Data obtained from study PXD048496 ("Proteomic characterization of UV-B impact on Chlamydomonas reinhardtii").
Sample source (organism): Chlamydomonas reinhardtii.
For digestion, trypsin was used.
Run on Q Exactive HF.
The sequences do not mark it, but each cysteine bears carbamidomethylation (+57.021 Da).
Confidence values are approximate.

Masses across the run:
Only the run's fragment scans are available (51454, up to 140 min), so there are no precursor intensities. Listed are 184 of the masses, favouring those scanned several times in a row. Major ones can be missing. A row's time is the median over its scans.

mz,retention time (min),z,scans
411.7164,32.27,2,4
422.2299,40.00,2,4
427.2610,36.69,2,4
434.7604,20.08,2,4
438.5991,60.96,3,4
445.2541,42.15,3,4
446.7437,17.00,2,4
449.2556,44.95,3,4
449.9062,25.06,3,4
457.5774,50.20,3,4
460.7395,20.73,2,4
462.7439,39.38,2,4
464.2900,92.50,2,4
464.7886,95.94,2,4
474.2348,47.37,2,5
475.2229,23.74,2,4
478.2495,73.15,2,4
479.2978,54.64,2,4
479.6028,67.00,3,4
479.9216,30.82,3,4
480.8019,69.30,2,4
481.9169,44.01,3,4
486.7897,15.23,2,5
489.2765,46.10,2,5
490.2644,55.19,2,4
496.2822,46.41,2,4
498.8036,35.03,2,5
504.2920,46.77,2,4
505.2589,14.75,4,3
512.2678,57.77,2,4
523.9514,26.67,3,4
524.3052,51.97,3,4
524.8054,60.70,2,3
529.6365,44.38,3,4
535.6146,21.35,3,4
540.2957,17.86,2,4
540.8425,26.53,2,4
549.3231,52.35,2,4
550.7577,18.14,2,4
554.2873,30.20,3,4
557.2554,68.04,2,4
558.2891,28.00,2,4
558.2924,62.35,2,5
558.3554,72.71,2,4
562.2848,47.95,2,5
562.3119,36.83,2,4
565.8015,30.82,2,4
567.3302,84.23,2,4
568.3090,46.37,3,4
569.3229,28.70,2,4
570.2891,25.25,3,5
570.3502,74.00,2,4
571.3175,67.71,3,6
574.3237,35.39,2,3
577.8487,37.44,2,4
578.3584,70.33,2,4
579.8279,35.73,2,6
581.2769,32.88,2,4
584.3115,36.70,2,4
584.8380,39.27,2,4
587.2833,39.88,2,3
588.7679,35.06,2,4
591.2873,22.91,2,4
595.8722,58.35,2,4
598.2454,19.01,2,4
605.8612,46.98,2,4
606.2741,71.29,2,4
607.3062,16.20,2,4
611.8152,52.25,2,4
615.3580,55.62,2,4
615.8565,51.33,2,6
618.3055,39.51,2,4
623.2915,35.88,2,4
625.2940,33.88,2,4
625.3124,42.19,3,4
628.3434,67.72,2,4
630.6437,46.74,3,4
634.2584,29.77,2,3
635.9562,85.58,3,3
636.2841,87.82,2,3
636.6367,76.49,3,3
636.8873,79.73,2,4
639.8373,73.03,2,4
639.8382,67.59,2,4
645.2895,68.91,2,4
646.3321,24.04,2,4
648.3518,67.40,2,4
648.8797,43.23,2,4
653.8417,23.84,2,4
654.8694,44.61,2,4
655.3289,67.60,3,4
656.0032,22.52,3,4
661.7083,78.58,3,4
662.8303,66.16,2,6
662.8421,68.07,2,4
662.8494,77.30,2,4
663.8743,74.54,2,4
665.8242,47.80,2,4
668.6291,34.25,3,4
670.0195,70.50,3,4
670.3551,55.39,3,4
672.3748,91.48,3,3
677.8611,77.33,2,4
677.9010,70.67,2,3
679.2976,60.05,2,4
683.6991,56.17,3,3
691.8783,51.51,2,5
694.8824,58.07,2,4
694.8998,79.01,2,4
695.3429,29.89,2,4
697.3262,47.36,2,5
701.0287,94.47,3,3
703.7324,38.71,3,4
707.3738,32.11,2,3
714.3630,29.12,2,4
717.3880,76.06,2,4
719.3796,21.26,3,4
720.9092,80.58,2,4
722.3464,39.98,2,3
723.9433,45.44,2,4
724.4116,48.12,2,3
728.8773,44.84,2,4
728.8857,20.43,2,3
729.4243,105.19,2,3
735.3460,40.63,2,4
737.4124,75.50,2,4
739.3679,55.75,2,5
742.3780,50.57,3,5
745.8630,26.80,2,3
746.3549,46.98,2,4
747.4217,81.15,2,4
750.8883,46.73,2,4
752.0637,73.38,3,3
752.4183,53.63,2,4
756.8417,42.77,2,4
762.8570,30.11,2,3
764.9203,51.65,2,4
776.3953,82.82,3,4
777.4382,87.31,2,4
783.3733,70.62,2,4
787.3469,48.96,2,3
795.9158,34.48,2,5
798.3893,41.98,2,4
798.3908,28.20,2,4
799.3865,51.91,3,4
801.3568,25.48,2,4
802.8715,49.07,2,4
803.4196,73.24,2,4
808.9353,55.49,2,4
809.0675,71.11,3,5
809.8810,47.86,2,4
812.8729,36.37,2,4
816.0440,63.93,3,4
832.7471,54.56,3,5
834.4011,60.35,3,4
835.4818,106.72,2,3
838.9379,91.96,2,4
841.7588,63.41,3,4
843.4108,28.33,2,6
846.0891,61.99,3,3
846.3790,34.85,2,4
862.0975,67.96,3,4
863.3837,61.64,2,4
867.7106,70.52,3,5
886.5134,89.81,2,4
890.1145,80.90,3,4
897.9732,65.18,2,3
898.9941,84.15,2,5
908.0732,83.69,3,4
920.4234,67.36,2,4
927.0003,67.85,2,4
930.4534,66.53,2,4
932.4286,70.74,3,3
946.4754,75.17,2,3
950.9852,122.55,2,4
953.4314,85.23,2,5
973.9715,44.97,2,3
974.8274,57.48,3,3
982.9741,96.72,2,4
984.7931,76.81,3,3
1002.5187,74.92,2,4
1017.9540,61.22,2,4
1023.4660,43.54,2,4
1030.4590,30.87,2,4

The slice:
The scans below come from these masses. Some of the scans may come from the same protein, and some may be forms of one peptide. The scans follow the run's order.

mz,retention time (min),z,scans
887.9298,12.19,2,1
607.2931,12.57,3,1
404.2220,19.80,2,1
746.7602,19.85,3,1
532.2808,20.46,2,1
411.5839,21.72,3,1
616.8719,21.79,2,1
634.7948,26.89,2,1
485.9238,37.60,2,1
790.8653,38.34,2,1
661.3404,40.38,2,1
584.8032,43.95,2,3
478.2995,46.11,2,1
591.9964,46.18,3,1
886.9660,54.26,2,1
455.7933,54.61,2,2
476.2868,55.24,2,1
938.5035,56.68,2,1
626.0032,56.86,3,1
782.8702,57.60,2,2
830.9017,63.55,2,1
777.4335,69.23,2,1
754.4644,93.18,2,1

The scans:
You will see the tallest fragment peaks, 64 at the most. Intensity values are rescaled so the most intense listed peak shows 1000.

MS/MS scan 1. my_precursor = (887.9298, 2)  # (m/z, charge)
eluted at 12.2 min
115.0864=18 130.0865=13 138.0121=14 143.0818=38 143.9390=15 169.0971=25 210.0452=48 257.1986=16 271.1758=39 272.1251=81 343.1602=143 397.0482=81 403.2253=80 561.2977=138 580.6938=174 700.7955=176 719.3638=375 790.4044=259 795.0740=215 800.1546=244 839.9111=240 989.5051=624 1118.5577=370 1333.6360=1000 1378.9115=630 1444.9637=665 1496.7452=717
Explained peaks:
m/z 1333.6360: y(17)
m/z 989.5051: y(13)
m/z 719.3638: y(9)
m/z 1118.5577: y(14)
m/z 790.4044: y(10)
m/z 343.1602: b(4)
m/z 561.2977: y(7)
m/z 272.1251: b(3)
m/z 403.2253: y(5)
m/z 143.0818: b(2)
m/z 115.0864: a(2)
m/z 130.0865: y(1)-NH3
Candidates:
  AAEAVGASEGAAAGTSAAGAGK - 90%
Source protein: Uncharacterized protein (CHLRE_02g090276v5, A0A2K3E197)

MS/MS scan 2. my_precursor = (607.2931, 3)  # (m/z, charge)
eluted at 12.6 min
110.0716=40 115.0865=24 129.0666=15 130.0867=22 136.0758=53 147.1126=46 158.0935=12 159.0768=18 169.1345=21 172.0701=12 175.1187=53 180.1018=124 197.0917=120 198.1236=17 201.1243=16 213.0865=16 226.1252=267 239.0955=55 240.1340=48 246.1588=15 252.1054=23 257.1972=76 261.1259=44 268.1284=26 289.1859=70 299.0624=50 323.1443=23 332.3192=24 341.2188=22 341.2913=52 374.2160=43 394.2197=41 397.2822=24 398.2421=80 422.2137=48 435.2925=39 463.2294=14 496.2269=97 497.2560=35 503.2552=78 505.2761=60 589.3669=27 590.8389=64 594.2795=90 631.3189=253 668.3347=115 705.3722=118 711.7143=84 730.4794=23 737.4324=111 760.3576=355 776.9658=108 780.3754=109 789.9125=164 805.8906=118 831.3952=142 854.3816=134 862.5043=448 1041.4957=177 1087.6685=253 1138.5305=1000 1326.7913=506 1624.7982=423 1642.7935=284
Explained peaks:
m/z 1138.5305: y(12)
m/z 780.3754: y(16)++
m/z 289.1859: y(3)
m/z 136.0758: imm. Y
m/z 422.2137: internal VANH
m/z 147.1126: y(1)
m/z 261.1259: b(2)
m/z 110.0716: imm. H
m/z 323.1443: internal ANH
m/z 130.0867: y(1)-NH3
m/z 201.1243: y(2)-NH3
Candidates:
  IM(+15.99)VANHPDSGGSSYVAAK - 90%
Source protein: Uncharacterized protein (CHLRE_09g396363v5, A8J0E8)

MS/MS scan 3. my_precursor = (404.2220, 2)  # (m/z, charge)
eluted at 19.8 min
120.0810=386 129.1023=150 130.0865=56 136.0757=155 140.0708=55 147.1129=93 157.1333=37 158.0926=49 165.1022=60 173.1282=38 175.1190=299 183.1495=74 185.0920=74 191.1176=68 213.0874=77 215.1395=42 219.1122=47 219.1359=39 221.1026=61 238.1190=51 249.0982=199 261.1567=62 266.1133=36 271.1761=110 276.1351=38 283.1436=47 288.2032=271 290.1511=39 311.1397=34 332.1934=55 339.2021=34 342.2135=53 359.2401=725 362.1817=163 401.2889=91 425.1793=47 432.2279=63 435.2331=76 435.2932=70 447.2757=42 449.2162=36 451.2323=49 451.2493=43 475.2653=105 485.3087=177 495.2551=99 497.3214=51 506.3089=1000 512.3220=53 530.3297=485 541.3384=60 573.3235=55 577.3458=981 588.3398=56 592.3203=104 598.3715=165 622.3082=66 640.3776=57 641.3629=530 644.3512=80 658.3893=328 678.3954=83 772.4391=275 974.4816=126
Explained peaks:
m/z 506.3089: y(4)
m/z 577.3458: y(5)
m/z 359.2401: y(3)
m/z 120.0810: imm. F
m/z 175.1190: y(1)
m/z 288.2032: y(2)
m/z 271.1761: y(2)-NH3
m/z 678.3954: y(6)
m/z 213.0874: b(2)-H2O
m/z 191.1176: internal AF-CO
m/z 342.2135: y(3)-NH3
m/z 158.0926: y(1)-NH3
m/z 219.1122: internal AF
m/z 290.1511: internal AFA
Candidates:
  ETAFALR - 99%
Source protein: Uncharacterized protein (CHLRE_13g568900v5, A8HS59)

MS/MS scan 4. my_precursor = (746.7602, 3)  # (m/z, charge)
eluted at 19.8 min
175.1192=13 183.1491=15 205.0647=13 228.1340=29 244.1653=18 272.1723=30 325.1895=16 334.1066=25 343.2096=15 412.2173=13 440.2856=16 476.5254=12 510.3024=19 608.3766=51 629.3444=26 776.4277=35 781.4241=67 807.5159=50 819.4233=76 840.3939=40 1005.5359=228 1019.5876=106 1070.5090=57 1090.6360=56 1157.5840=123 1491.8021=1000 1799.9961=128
Explained peaks:
m/z 1799.9961: y(18)
m/z 1019.5876: y(10)
m/z 1090.6360: y(11)
m/z 608.3766: y(6)
m/z 807.5159: y(8)
m/z 228.1340: b(2)
m/z 510.3024: y(10)++
m/z 244.1653: y(2)
m/z 325.1895: b(3)
m/z 440.2856: y(4)
m/z 412.2173: internal PDAK
Candidates:
  LNPIPAGKDQLAPDAKPAPVPK selected as M+1 - 90%
Source protein: methionine synthase (CHLRE_06g250902v5, A0A2K3DLZ7)

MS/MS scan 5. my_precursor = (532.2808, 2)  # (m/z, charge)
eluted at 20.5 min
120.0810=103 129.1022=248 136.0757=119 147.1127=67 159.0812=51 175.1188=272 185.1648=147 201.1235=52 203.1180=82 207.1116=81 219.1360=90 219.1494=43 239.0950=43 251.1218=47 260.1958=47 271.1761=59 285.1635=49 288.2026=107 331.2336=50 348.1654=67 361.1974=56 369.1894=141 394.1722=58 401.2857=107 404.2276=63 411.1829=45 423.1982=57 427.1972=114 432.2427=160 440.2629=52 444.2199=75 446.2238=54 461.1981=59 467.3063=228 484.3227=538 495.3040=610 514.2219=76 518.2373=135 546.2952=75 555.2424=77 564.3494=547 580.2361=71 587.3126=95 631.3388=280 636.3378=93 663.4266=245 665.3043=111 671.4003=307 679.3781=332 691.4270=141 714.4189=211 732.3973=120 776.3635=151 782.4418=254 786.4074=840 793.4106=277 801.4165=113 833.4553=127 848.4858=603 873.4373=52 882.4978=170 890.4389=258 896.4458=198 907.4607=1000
Explained peaks:
m/z 907.4607: y(7)
m/z 564.3494: y(4)
m/z 679.3781: y(5)
m/z 793.4106: y(6)
m/z 175.1188: y(1)
m/z 890.4389: y(7)-NH3
m/z 129.1022: a(2)
m/z 776.3635: b(7)
m/z 136.0757: imm. Y
m/z 401.2857: y(3)
m/z 288.2026: y(2)
m/z 271.1761: y(2)-NH3
Candidates:
  GVNNDYLIR - 99%
Source protein: Phosphodiesterase (CHLRE_07g342350v5, A0A2K3DKM3)

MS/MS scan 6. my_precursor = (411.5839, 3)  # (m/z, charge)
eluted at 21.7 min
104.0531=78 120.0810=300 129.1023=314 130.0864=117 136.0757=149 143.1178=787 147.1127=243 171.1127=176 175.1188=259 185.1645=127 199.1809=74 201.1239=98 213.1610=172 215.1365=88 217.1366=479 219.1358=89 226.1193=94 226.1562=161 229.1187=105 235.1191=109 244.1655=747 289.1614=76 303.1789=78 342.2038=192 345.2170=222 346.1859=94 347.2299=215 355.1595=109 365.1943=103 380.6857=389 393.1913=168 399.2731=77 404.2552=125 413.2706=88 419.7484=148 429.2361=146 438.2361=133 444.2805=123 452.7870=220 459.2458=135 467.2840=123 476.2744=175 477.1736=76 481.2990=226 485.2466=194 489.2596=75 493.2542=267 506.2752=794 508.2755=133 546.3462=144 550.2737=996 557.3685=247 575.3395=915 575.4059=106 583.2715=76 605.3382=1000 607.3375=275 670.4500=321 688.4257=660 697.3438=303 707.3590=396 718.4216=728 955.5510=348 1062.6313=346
Explained peaks:
m/z 143.1178: a(2)
m/z 244.1655: y(2)
m/z 1062.6313: y(10)
m/z 670.4500: y(6)
m/z 129.1023: y(1)-H2O
m/z 557.3685: y(5)
m/z 147.1127: y(1)
m/z 481.2990: y(9)++
m/z 345.2170: y(3)
m/z 452.7870: y(8)++
m/z 171.1127: b(2)
m/z 393.1913: internal TGPH
m/z 226.1562: y(2)-H2O
m/z 404.2552: y(7)++
m/z 130.0864: y(1)-NH3
Candidates:
  GITGPHIVITPK - 98%
Source protein: Chromatin-remodelling complex ATPase ISWI2 (CHLRE_12g508150v5, Q4JLR9)

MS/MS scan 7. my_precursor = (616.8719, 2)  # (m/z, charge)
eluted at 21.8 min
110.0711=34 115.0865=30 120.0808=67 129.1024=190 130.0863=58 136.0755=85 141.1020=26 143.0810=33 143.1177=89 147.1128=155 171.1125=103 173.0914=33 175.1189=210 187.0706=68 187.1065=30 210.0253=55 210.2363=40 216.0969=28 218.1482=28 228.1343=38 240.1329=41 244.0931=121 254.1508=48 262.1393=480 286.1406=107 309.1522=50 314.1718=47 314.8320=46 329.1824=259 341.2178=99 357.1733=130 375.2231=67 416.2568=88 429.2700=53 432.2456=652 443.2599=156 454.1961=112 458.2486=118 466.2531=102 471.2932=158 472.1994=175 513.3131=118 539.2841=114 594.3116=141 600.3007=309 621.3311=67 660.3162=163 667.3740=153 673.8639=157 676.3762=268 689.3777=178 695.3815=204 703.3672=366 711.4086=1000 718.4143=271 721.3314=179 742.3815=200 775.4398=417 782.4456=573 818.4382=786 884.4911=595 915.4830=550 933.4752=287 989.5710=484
Explained peaks:
m/z 989.5710: b(10)
m/z 775.4398: b(8)
m/z 676.3762: b(7)
m/z 329.1824: b(4)
m/z 129.1024: y(1)-H2O
m/z 147.1128: y(1)
m/z 171.1125: b(2)
m/z 143.1177: a(2)
m/z 130.0863: y(1)-NH3
m/z 254.1508: b(3)-H2O
m/z 110.0711: imm. H
Candidates:
  GITGPHIVITPK - 95%
Source protein: Chromatin-remodelling complex ATPase ISWI2 (CHLRE_12g508150v5, Q4JLR9)

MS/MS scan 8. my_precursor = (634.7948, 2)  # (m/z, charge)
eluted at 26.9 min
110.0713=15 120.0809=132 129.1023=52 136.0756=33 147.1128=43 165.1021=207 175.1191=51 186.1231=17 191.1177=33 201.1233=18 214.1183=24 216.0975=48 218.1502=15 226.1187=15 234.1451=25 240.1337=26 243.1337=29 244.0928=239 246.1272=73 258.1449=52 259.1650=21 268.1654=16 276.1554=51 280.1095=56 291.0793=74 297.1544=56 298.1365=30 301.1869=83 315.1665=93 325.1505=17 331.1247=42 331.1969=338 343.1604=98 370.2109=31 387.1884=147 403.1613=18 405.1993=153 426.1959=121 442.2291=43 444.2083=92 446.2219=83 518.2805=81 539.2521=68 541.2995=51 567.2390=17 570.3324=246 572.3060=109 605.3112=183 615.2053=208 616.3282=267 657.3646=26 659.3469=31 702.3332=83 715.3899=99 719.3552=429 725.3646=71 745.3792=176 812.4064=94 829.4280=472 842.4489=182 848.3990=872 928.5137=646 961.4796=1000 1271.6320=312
Explained peaks:
m/z 961.4796: y(8)
m/z 848.3990: y(7)
m/z 719.3552: y(6)
m/z 605.3112: y(5)
m/z 405.1993: y(3)
m/z 387.1884: y(3)-H2O
m/z 120.0809: imm. F
m/z 315.1665: internal NSI
m/z 444.2083: internal IENS
m/z 702.3332: y(6)-NH3
m/z 518.2805: y(4)
m/z 297.1544: internal NSI-H2O
m/z 280.1095: a(2)
m/z 129.1023: y(1)-H2O
m/z 258.1449: y(2)-H2O
m/z 276.1554: y(2)
m/z 147.1128: y(1)
m/z 331.1247: internal ENS
m/z 403.1613: internal CIE
Candidates:
  FCIENSIEEK - 99%
Source protein: Chromatin-remodelling complex ATPase ISWI2 (CHLRE_12g508150v5, Q4JLR9)

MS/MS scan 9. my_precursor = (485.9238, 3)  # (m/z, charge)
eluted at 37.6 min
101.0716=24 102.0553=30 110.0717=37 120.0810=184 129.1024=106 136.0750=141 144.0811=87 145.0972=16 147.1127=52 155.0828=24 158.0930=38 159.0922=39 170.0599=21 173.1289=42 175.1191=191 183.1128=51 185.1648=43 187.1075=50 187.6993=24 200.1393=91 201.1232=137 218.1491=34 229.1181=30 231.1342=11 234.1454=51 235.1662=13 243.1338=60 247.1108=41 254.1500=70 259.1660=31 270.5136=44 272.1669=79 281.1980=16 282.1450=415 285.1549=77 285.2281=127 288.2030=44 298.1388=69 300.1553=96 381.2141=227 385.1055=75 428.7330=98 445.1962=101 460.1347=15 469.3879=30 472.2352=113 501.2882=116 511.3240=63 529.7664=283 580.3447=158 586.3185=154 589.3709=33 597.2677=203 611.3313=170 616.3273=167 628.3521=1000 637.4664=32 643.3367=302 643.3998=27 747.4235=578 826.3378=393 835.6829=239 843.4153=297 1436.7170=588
Explained peaks:
m/z 628.3521: y(5)
m/z 643.3367: y(11)++
m/z 529.7664: y(9)++
m/z 381.2141: b(4)-NH3
m/z 175.1191: y(1)
m/z 611.3313: y(5)-NH3
m/z 586.3185: y(10)++
m/z 428.7330: y(7)++
m/z 285.1549: b(3)
m/z 298.1388: internal PAE
m/z 158.0930: y(1)-NH3
m/z 102.0553: imm. E
Candidates:
  GLNLSDLDPAERR - 99%
Source protein: CCAAT-binding factor domain-containing protein (CHLRE_16g659600v5, A0A2K3CTF0)

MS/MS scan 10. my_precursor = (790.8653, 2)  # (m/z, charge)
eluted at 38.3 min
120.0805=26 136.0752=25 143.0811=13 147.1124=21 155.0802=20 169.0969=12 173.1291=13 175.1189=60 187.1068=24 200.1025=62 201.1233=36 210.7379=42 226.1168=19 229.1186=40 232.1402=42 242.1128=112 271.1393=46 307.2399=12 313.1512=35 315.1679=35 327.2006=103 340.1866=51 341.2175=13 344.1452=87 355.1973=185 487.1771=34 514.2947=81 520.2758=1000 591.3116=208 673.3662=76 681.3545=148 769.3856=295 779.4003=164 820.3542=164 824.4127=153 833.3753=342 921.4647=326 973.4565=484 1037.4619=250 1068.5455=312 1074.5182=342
Explained peaks:
m/z 1074.5182: y(10)-CH4SO
m/z 833.3753: y(7)
m/z 769.3856: y(7)-CH4SO
m/z 1037.4619: y(9)
m/z 344.1452: b(3)
m/z 175.1189: y(1)
m/z 232.1402: y(2)
m/z 229.1186: b(2)
m/z 201.1233: a(2)
m/z 120.0805: imm. F
Candidates:
  VEDVTGFPEM(+15.99)LDGR - 90%
Source protein: MGS-like domain-containing protein (CHLRE_12g537581v5, A0A2K3D597)

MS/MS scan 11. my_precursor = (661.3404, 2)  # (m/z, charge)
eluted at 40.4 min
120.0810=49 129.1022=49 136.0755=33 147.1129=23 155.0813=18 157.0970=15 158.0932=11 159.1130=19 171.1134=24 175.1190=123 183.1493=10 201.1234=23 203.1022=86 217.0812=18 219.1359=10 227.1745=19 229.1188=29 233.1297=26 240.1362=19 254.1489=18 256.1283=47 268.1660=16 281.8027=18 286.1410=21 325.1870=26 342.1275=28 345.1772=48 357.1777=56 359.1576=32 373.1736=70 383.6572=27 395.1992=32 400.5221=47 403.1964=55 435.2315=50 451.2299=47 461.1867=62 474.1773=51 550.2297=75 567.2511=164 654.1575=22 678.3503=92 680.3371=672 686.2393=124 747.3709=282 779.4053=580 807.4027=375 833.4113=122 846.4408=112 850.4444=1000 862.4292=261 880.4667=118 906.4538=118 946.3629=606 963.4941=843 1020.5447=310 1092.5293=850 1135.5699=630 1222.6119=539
Explained peaks:
m/z 850.4444: y(7)
m/z 680.3371: y(5)
m/z 1135.5699: y(10)
m/z 779.4053: y(6)
m/z 1222.6119: y(11)
m/z 1020.5447: y(9)
m/z 567.2511: y(4)
m/z 175.1190: y(1)
m/z 833.4113: y(7)-NH3
m/z 550.2297: y(4)-NH3
m/z 373.1736: internal SDGL
m/z 357.1777: internal DGLA
m/z 136.0755: imm. Y
m/z 359.1576: b(4)
m/z 171.1134: internal GL
m/z 286.1410: internal DGL
m/z 159.1130: a(2)
m/z 158.0932: y(1)-NH3
Candidates:
  VSDGLAVLYNDR - 99%
Source protein: Phosphodiesterase (CHLRE_07g342350v5, A0A2K3DKM3)
Looks chimeric with: TEEGVENLFER, 2+, precursor 661.82. Ions: y(3) 451.2299, y(6) 807.4027, y(8) 963.4941, y(9) 1092.5293

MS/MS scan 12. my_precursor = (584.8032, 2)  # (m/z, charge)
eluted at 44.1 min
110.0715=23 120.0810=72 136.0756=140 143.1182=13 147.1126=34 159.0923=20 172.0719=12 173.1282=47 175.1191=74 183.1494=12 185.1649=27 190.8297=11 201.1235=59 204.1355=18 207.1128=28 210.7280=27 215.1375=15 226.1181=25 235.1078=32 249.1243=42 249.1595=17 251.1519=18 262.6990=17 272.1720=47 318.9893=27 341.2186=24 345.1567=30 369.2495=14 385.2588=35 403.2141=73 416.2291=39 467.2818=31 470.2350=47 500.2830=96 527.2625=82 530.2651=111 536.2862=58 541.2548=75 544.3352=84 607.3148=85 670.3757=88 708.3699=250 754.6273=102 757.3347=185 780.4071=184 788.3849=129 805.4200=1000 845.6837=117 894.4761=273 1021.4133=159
Explained peaks:
m/z 805.4200: y(7)
m/z 708.3699: y(6)
m/z 136.0756: imm. Y
m/z 607.3148: y(5)
m/z 175.1191: y(1)
m/z 403.2141: y(7)++
m/z 120.0810: imm. F
m/z 201.1235: b(2)
m/z 536.2862: y(4)
m/z 173.1282: a(2)
Candidates:
  SLYPTADVFR - 99%
Source protein: Uncharacterized protein (CHLRE_16g695900v5, A0A2K3CS96)

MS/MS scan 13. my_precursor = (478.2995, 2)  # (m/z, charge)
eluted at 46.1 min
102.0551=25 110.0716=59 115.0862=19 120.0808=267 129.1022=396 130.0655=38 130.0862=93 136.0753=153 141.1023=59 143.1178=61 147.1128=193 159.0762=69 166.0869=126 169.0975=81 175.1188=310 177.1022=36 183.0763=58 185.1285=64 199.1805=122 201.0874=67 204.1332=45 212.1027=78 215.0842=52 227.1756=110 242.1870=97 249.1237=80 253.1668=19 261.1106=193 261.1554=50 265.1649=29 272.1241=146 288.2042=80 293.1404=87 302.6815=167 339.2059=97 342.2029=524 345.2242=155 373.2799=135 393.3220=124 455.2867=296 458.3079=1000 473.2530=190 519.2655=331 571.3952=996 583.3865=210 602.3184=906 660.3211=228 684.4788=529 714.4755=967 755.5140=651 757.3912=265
Explained peaks:
m/z 458.3079: y(4)
m/z 571.3952: y(5)
m/z 755.5140: y(7)
m/z 684.4788: y(6)
m/z 175.1188: y(1)
m/z 345.2242: y(3)
m/z 272.1241: b(3)
m/z 288.2042: y(2)
m/z 201.0874: b(2)
m/z 183.0763: b(2)-H2O
m/z 102.0551: a(1)
Candidates:
  EAALILGIR - 99%
Source protein: Uncharacterized protein (CHLRE_09g396363v5, A8J0E8)

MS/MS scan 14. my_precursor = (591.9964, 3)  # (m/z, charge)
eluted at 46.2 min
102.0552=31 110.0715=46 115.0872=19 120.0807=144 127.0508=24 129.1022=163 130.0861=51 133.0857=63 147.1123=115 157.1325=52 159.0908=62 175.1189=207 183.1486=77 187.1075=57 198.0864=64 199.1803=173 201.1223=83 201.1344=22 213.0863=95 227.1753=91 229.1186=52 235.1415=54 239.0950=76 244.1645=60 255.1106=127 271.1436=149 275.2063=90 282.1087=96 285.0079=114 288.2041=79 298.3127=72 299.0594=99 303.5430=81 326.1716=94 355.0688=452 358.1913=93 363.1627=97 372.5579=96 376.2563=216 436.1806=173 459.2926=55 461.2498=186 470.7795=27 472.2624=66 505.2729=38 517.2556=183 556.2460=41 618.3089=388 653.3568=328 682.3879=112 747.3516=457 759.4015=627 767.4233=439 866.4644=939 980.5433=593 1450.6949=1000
Explained peaks:
m/z 980.5433: y(8)
m/z 767.4233: y(6)
m/z 653.3568: y(11)++
m/z 376.2563: y(3)
m/z 199.1803: a(2)
m/z 129.1022: y(1)-H2O
m/z 147.1123: y(1)
m/z 326.1716: internal PDI
m/z 227.1753: b(2)
m/z 275.2063: y(2)
m/z 130.0861: y(1)-NH3
Candidates:
  ILGANPDINVYDITKK - 90%
Source protein: Carboxypeptidase (CHLRE_06g279400v5, A8J1Y2)

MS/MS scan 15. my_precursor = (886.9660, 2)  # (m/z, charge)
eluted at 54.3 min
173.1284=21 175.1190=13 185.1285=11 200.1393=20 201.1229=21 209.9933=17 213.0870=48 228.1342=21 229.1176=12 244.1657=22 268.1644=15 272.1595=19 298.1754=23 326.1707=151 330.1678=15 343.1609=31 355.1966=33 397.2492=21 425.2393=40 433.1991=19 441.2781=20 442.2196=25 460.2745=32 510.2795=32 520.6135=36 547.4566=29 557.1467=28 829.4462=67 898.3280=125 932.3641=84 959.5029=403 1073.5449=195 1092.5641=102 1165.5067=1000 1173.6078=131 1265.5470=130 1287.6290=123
Explained peaks:
m/z 959.5029: y(9)
m/z 1073.5449: y(10)
m/z 1287.6290: y(12)
m/z 355.1966: b(4)-H2O
m/z 460.2745: y(4)
m/z 244.1657: a(3)
m/z 201.1229: b(2)
m/z 173.1284: a(2)
m/z 272.1595: b(3)
m/z 330.1678: internal TLD
Candidates:
  SIATLDVNPDSTVAELK - 90%
Source protein: Ubiquitin-like domain-containing protein (CHLRE_14g615050v5, A0A2K3CXI8)

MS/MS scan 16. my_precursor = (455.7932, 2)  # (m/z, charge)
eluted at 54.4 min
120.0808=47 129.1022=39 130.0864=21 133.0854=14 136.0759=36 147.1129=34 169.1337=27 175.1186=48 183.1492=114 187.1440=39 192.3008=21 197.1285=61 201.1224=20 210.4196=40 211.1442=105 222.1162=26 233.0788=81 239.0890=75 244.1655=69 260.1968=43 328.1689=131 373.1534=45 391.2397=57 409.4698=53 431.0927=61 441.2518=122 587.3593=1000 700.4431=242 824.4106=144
Explained peaks:
m/z 587.3593: y(5)
m/z 700.4431: y(6)
m/z 328.1689: internal PVM
m/z 441.2518: internal LPVM
m/z 183.1492: a(2)
m/z 211.1442: b(2)
m/z 197.1285: internal PV
m/z 391.2397: y(3)
m/z 260.1968: y(2)
m/z 129.1022: y(1)-H2O
m/z 147.1129: y(1)
m/z 169.1337: internal PV-CO
m/z 130.0864: y(1)-NH3
Candidates:
  IPLPVMLK - 99%
Source protein: Glutamine synthetase, chloroplastic (GLN2, Q42689)

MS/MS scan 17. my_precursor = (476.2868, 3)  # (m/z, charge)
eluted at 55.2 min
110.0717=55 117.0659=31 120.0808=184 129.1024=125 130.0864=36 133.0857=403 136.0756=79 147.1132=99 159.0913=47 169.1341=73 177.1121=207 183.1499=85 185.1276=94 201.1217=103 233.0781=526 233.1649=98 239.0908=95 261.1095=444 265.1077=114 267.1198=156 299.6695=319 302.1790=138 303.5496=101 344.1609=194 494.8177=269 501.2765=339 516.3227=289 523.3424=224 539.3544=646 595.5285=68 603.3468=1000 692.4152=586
Explained peaks:
m/z 603.3468: y(5)
m/z 539.3544: y(5)-CH4SO
m/z 501.2765: b(5)
m/z 344.1609: internal PVM(+15.99)
m/z 302.1790: y(5)++
m/z 129.1024: y(1)-H2O
m/z 147.1132: y(1)
m/z 130.0864: y(1)-NH3
m/z 117.0659: a(2)
Candidates:
  GSSIRIPLPVM(+15.99)LK - 90%
Source protein: Glutamine synthetase, chloroplastic (GLN2, Q42689)

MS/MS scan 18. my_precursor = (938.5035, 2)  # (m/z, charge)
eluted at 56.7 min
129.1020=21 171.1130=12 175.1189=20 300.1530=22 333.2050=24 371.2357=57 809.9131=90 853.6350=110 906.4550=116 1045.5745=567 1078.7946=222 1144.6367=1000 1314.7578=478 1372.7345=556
Explained peaks:
m/z 1144.6367: y(10)
m/z 1045.5745: y(9)
m/z 1314.7578: y(12)
m/z 371.2357: y(3)
m/z 300.1530: b(3)
m/z 175.1189: y(1)
m/z 171.1130: b(2)
Candidates:
  LGEDFGIVSTFNPKPVR - 90%
Source protein: Glutamine synthetase, chloroplastic (GLN2, Q42689)

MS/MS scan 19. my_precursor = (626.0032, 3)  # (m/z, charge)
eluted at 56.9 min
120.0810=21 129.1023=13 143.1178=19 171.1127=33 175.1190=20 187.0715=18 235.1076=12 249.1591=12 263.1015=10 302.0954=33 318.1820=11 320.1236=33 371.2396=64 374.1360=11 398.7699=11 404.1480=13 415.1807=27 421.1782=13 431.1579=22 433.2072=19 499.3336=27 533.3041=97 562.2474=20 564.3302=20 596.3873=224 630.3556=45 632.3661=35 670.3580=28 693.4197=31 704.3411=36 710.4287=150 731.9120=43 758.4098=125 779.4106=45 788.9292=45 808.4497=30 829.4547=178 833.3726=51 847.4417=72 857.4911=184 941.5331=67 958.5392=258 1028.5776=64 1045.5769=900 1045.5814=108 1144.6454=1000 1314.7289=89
Same neutral mass as scan 18, at another charge and at about the same time. Recurring here: scan 18's b(2), y(1), y(3), y(9) and y(10).
Explained peaks:
m/z 1144.6454: y(10)
m/z 1045.5769: y(9)
m/z 958.5392: y(8)
m/z 596.3873: y(5)
m/z 857.4911: y(7)
m/z 710.4287: y(6)
m/z 371.2396: y(3)
m/z 788.9292: y(14)++
m/z 302.0954: internal GED
m/z 171.1127: b(2)
m/z 320.1236: internal DFG
m/z 499.3336: y(4)
m/z 415.1807: b(4)
m/z 120.0810: imm. F
m/z 562.2474: b(5)
m/z 175.1190: y(1)
m/z 433.2072: internal DFGI
m/z 143.1178: a(2)
m/z 187.0715: internal GE
m/z 235.1076: internal DF-CO
m/z 318.1820: internal FGI
m/z 263.1015: internal DF
Candidates:
  LGEDFGIVSTFNPKPVR - 99%
Source protein: Glutamine synthetase, chloroplastic (GLN2, Q42689)

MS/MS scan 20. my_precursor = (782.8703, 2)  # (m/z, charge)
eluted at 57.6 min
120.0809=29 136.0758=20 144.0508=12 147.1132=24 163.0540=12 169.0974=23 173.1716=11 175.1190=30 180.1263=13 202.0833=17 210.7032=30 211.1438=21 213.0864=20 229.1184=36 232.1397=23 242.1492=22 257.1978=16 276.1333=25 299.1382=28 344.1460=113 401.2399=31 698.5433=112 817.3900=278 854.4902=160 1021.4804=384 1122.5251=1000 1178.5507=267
Compared with scan 10, this peptide measures about 15.99 Da lighter. Recurring here: scan 10's b(2), b(3), y(1) and y(2). Moved by the same mass: that scan's y(7) to 817.3900, y(9) to 1021.4804.
Explained peaks:
m/z 1122.5251: y(10)
m/z 1021.4804: y(9)
m/z 817.3900: y(7)
m/z 344.1460: b(3)
m/z 229.1184: b(2)
m/z 175.1190: y(1)
m/z 120.0809: imm. F
m/z 232.1397: y(2)
Candidates:
  VEDVTGFPEMLDGR - 99%
Source protein: MGS-like domain-containing protein (CHLRE_12g537581v5, A0A2K3D597)

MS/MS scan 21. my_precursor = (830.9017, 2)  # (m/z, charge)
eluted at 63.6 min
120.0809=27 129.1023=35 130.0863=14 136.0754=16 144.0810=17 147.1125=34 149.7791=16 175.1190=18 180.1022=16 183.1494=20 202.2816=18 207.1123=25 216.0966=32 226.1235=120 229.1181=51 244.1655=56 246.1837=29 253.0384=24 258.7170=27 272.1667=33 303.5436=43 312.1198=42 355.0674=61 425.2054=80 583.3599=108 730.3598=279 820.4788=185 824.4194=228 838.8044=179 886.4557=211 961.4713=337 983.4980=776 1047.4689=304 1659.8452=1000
Explained peaks:
m/z 961.4713: y(9)
m/z 824.4194: y(8)
m/z 425.2054: b(4)
m/z 312.1198: b(3)
m/z 129.1023: y(1)-H2O
m/z 147.1125: y(1)
m/z 246.1837: y(2)
m/z 120.0809: imm. F
m/z 130.0863: y(1)-NH3
Candidates:
  (-17.03)-QAEIFQHFASDSAVK - 90%
Source protein: Chromatin-remodelling complex ATPase ISWI2 (CHLRE_12g508150v5, Q4JLR9)

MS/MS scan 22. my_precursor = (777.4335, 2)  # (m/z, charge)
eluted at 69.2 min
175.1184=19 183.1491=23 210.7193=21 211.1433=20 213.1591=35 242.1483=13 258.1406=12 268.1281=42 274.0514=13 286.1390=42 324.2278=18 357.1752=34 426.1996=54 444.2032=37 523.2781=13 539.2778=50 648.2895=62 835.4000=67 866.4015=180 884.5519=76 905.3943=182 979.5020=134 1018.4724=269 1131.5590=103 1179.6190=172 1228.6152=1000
Explained peaks:
m/z 1228.6152: y(10)
m/z 1018.4724: y(8)
m/z 905.3943: y(7)
m/z 1131.5590: y(9)
m/z 648.2895: y(5)
m/z 213.1591: b(2)
m/z 183.1491: internal IP-CO
m/z 211.1433: internal IP
m/z 175.1184: y(1)
m/z 324.2278: internal IPI
m/z 242.1483: internal LQ
Candidates:
  LVIPILQETEQDR - 99%
Source protein: SMP-LTD domain-containing protein (CHLRE_01g044650v5, A0A2K3E7M4)

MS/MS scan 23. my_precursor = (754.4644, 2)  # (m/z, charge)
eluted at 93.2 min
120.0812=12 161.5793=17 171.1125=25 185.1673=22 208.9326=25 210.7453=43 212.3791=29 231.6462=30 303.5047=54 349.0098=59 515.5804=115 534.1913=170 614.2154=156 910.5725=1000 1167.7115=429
Explained peaks:
m/z 910.5725: y(8)
m/z 1167.7115: y(11)
m/z 171.1125: b(2)
Candidates:
  VAVAGSLPVALELLR - 60%
Source protein: tetrahydrofolate synthase (CHLRE_05g239100v5, A0A2K3DT30), if the peptide is right

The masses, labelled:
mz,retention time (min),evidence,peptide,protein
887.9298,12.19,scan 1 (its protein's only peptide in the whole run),AAEAVGASEGAAAGTSAAGAGK,Uncharacterized protein (A0A2K3E197) (rests on one peptide)
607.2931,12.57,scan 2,IM(+15.99)VANHPDSGGSSYVAAK,Uncharacterized protein (A8J0E8)
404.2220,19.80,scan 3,ETAFALR,Uncharacterized protein (A8HS59)
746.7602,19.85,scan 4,LNPIPAGKDQLAPDAKPAPVPK selected as M+1,methionine synthase (A0A2K3DLZ7)
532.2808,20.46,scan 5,GVNNDYLIR,Phosphodiesterase (A0A2K3DKM3)
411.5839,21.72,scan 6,GITGPHIVITPK,Chromatin-remodelling complex ATPase ISWI2 (Q4JLR9)
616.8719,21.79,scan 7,GITGPHIVITPK,Chromatin-remodelling complex ATPase ISWI2 (Q4JLR9)
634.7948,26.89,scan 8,FCIENSIEEK,Chromatin-remodelling complex ATPase ISWI2 (Q4JLR9)
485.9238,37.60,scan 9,GLNLSDLDPAERR,CCAAT-binding factor domain-containing protein (A0A2K3CTF0)
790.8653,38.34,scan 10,VEDVTGFPEM(+15.99)LDGR,MGS-like domain-containing protein (A0A2K3D597)
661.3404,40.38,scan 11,VSDGLAVLYNDR,Phosphodiesterase (A0A2K3DKM3)
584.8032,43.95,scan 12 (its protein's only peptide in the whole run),SLYPTADVFR,Uncharacterized protein (A0A2K3CS96) (rests on one peptide)
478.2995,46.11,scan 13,EAALILGIR,Uncharacterized protein (A8J0E8)
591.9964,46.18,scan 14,ILGANPDINVYDITKK,Carboxypeptidase (A8J1Y2)
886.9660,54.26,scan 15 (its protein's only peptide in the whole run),SIATLDVNPDSTVAELK,Ubiquitin-like domain-containing protein (A0A2K3CXI8) (rests on one peptide)
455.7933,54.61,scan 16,IPLPVMLK,GLN2
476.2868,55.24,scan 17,GSSIRIPLPVM(+15.99)LK,GLN2
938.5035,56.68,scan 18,LGEDFGIVSTFNPKPVR,GLN2
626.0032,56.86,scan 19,LGEDFGIVSTFNPKPVR,GLN2
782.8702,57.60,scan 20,VEDVTGFPEMLDGR,MGS-like domain-containing protein (A0A2K3D597)
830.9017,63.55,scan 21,(-17.03)-QAEIFQHFASDSAVK,Chromatin-remodelling complex ATPase ISWI2 (Q4JLR9)
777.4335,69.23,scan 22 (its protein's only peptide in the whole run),LVIPILQETEQDR,SMP-LTD domain-containing protein (A0A2K3E7M4) (rests on one peptide)
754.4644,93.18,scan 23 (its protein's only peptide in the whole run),VAVAGSLPVALELLR (uncertain),"tetrahydrofolate synthase (A0A2K3DT30), if the peptide is right (rests on one peptide)"

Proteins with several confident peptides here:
- Scans 2 and 13: 2 peptides of Uncharacterized protein (CHLRE_09g396363v5, A8J0E8). These scans cover residues 55-63 and 78-95 of its 114 residues.
- Scans 5 and 11: 2 peptides of Phosphodiesterase (CHLRE_07g342350v5, A0A2K3DKM3). These scans cover residues 550-570 of its 785 residues.
- Scans 6, 7, 8 and 21: 3 peptides of Chromatin-remodelling complex ATPase ISWI2 (CHLRE_12g508150v5, Q4JLR9). These scans cover residues 112-126, 222-233 and 602-611 of its 1086 residues.
- Scans 16, 17, 18 and 19: 3 peptides of Glutamine synthetase, chloroplastic (GLN2, Q42689). These scans cover residues 249-265 and 338-350 of its 380 residues.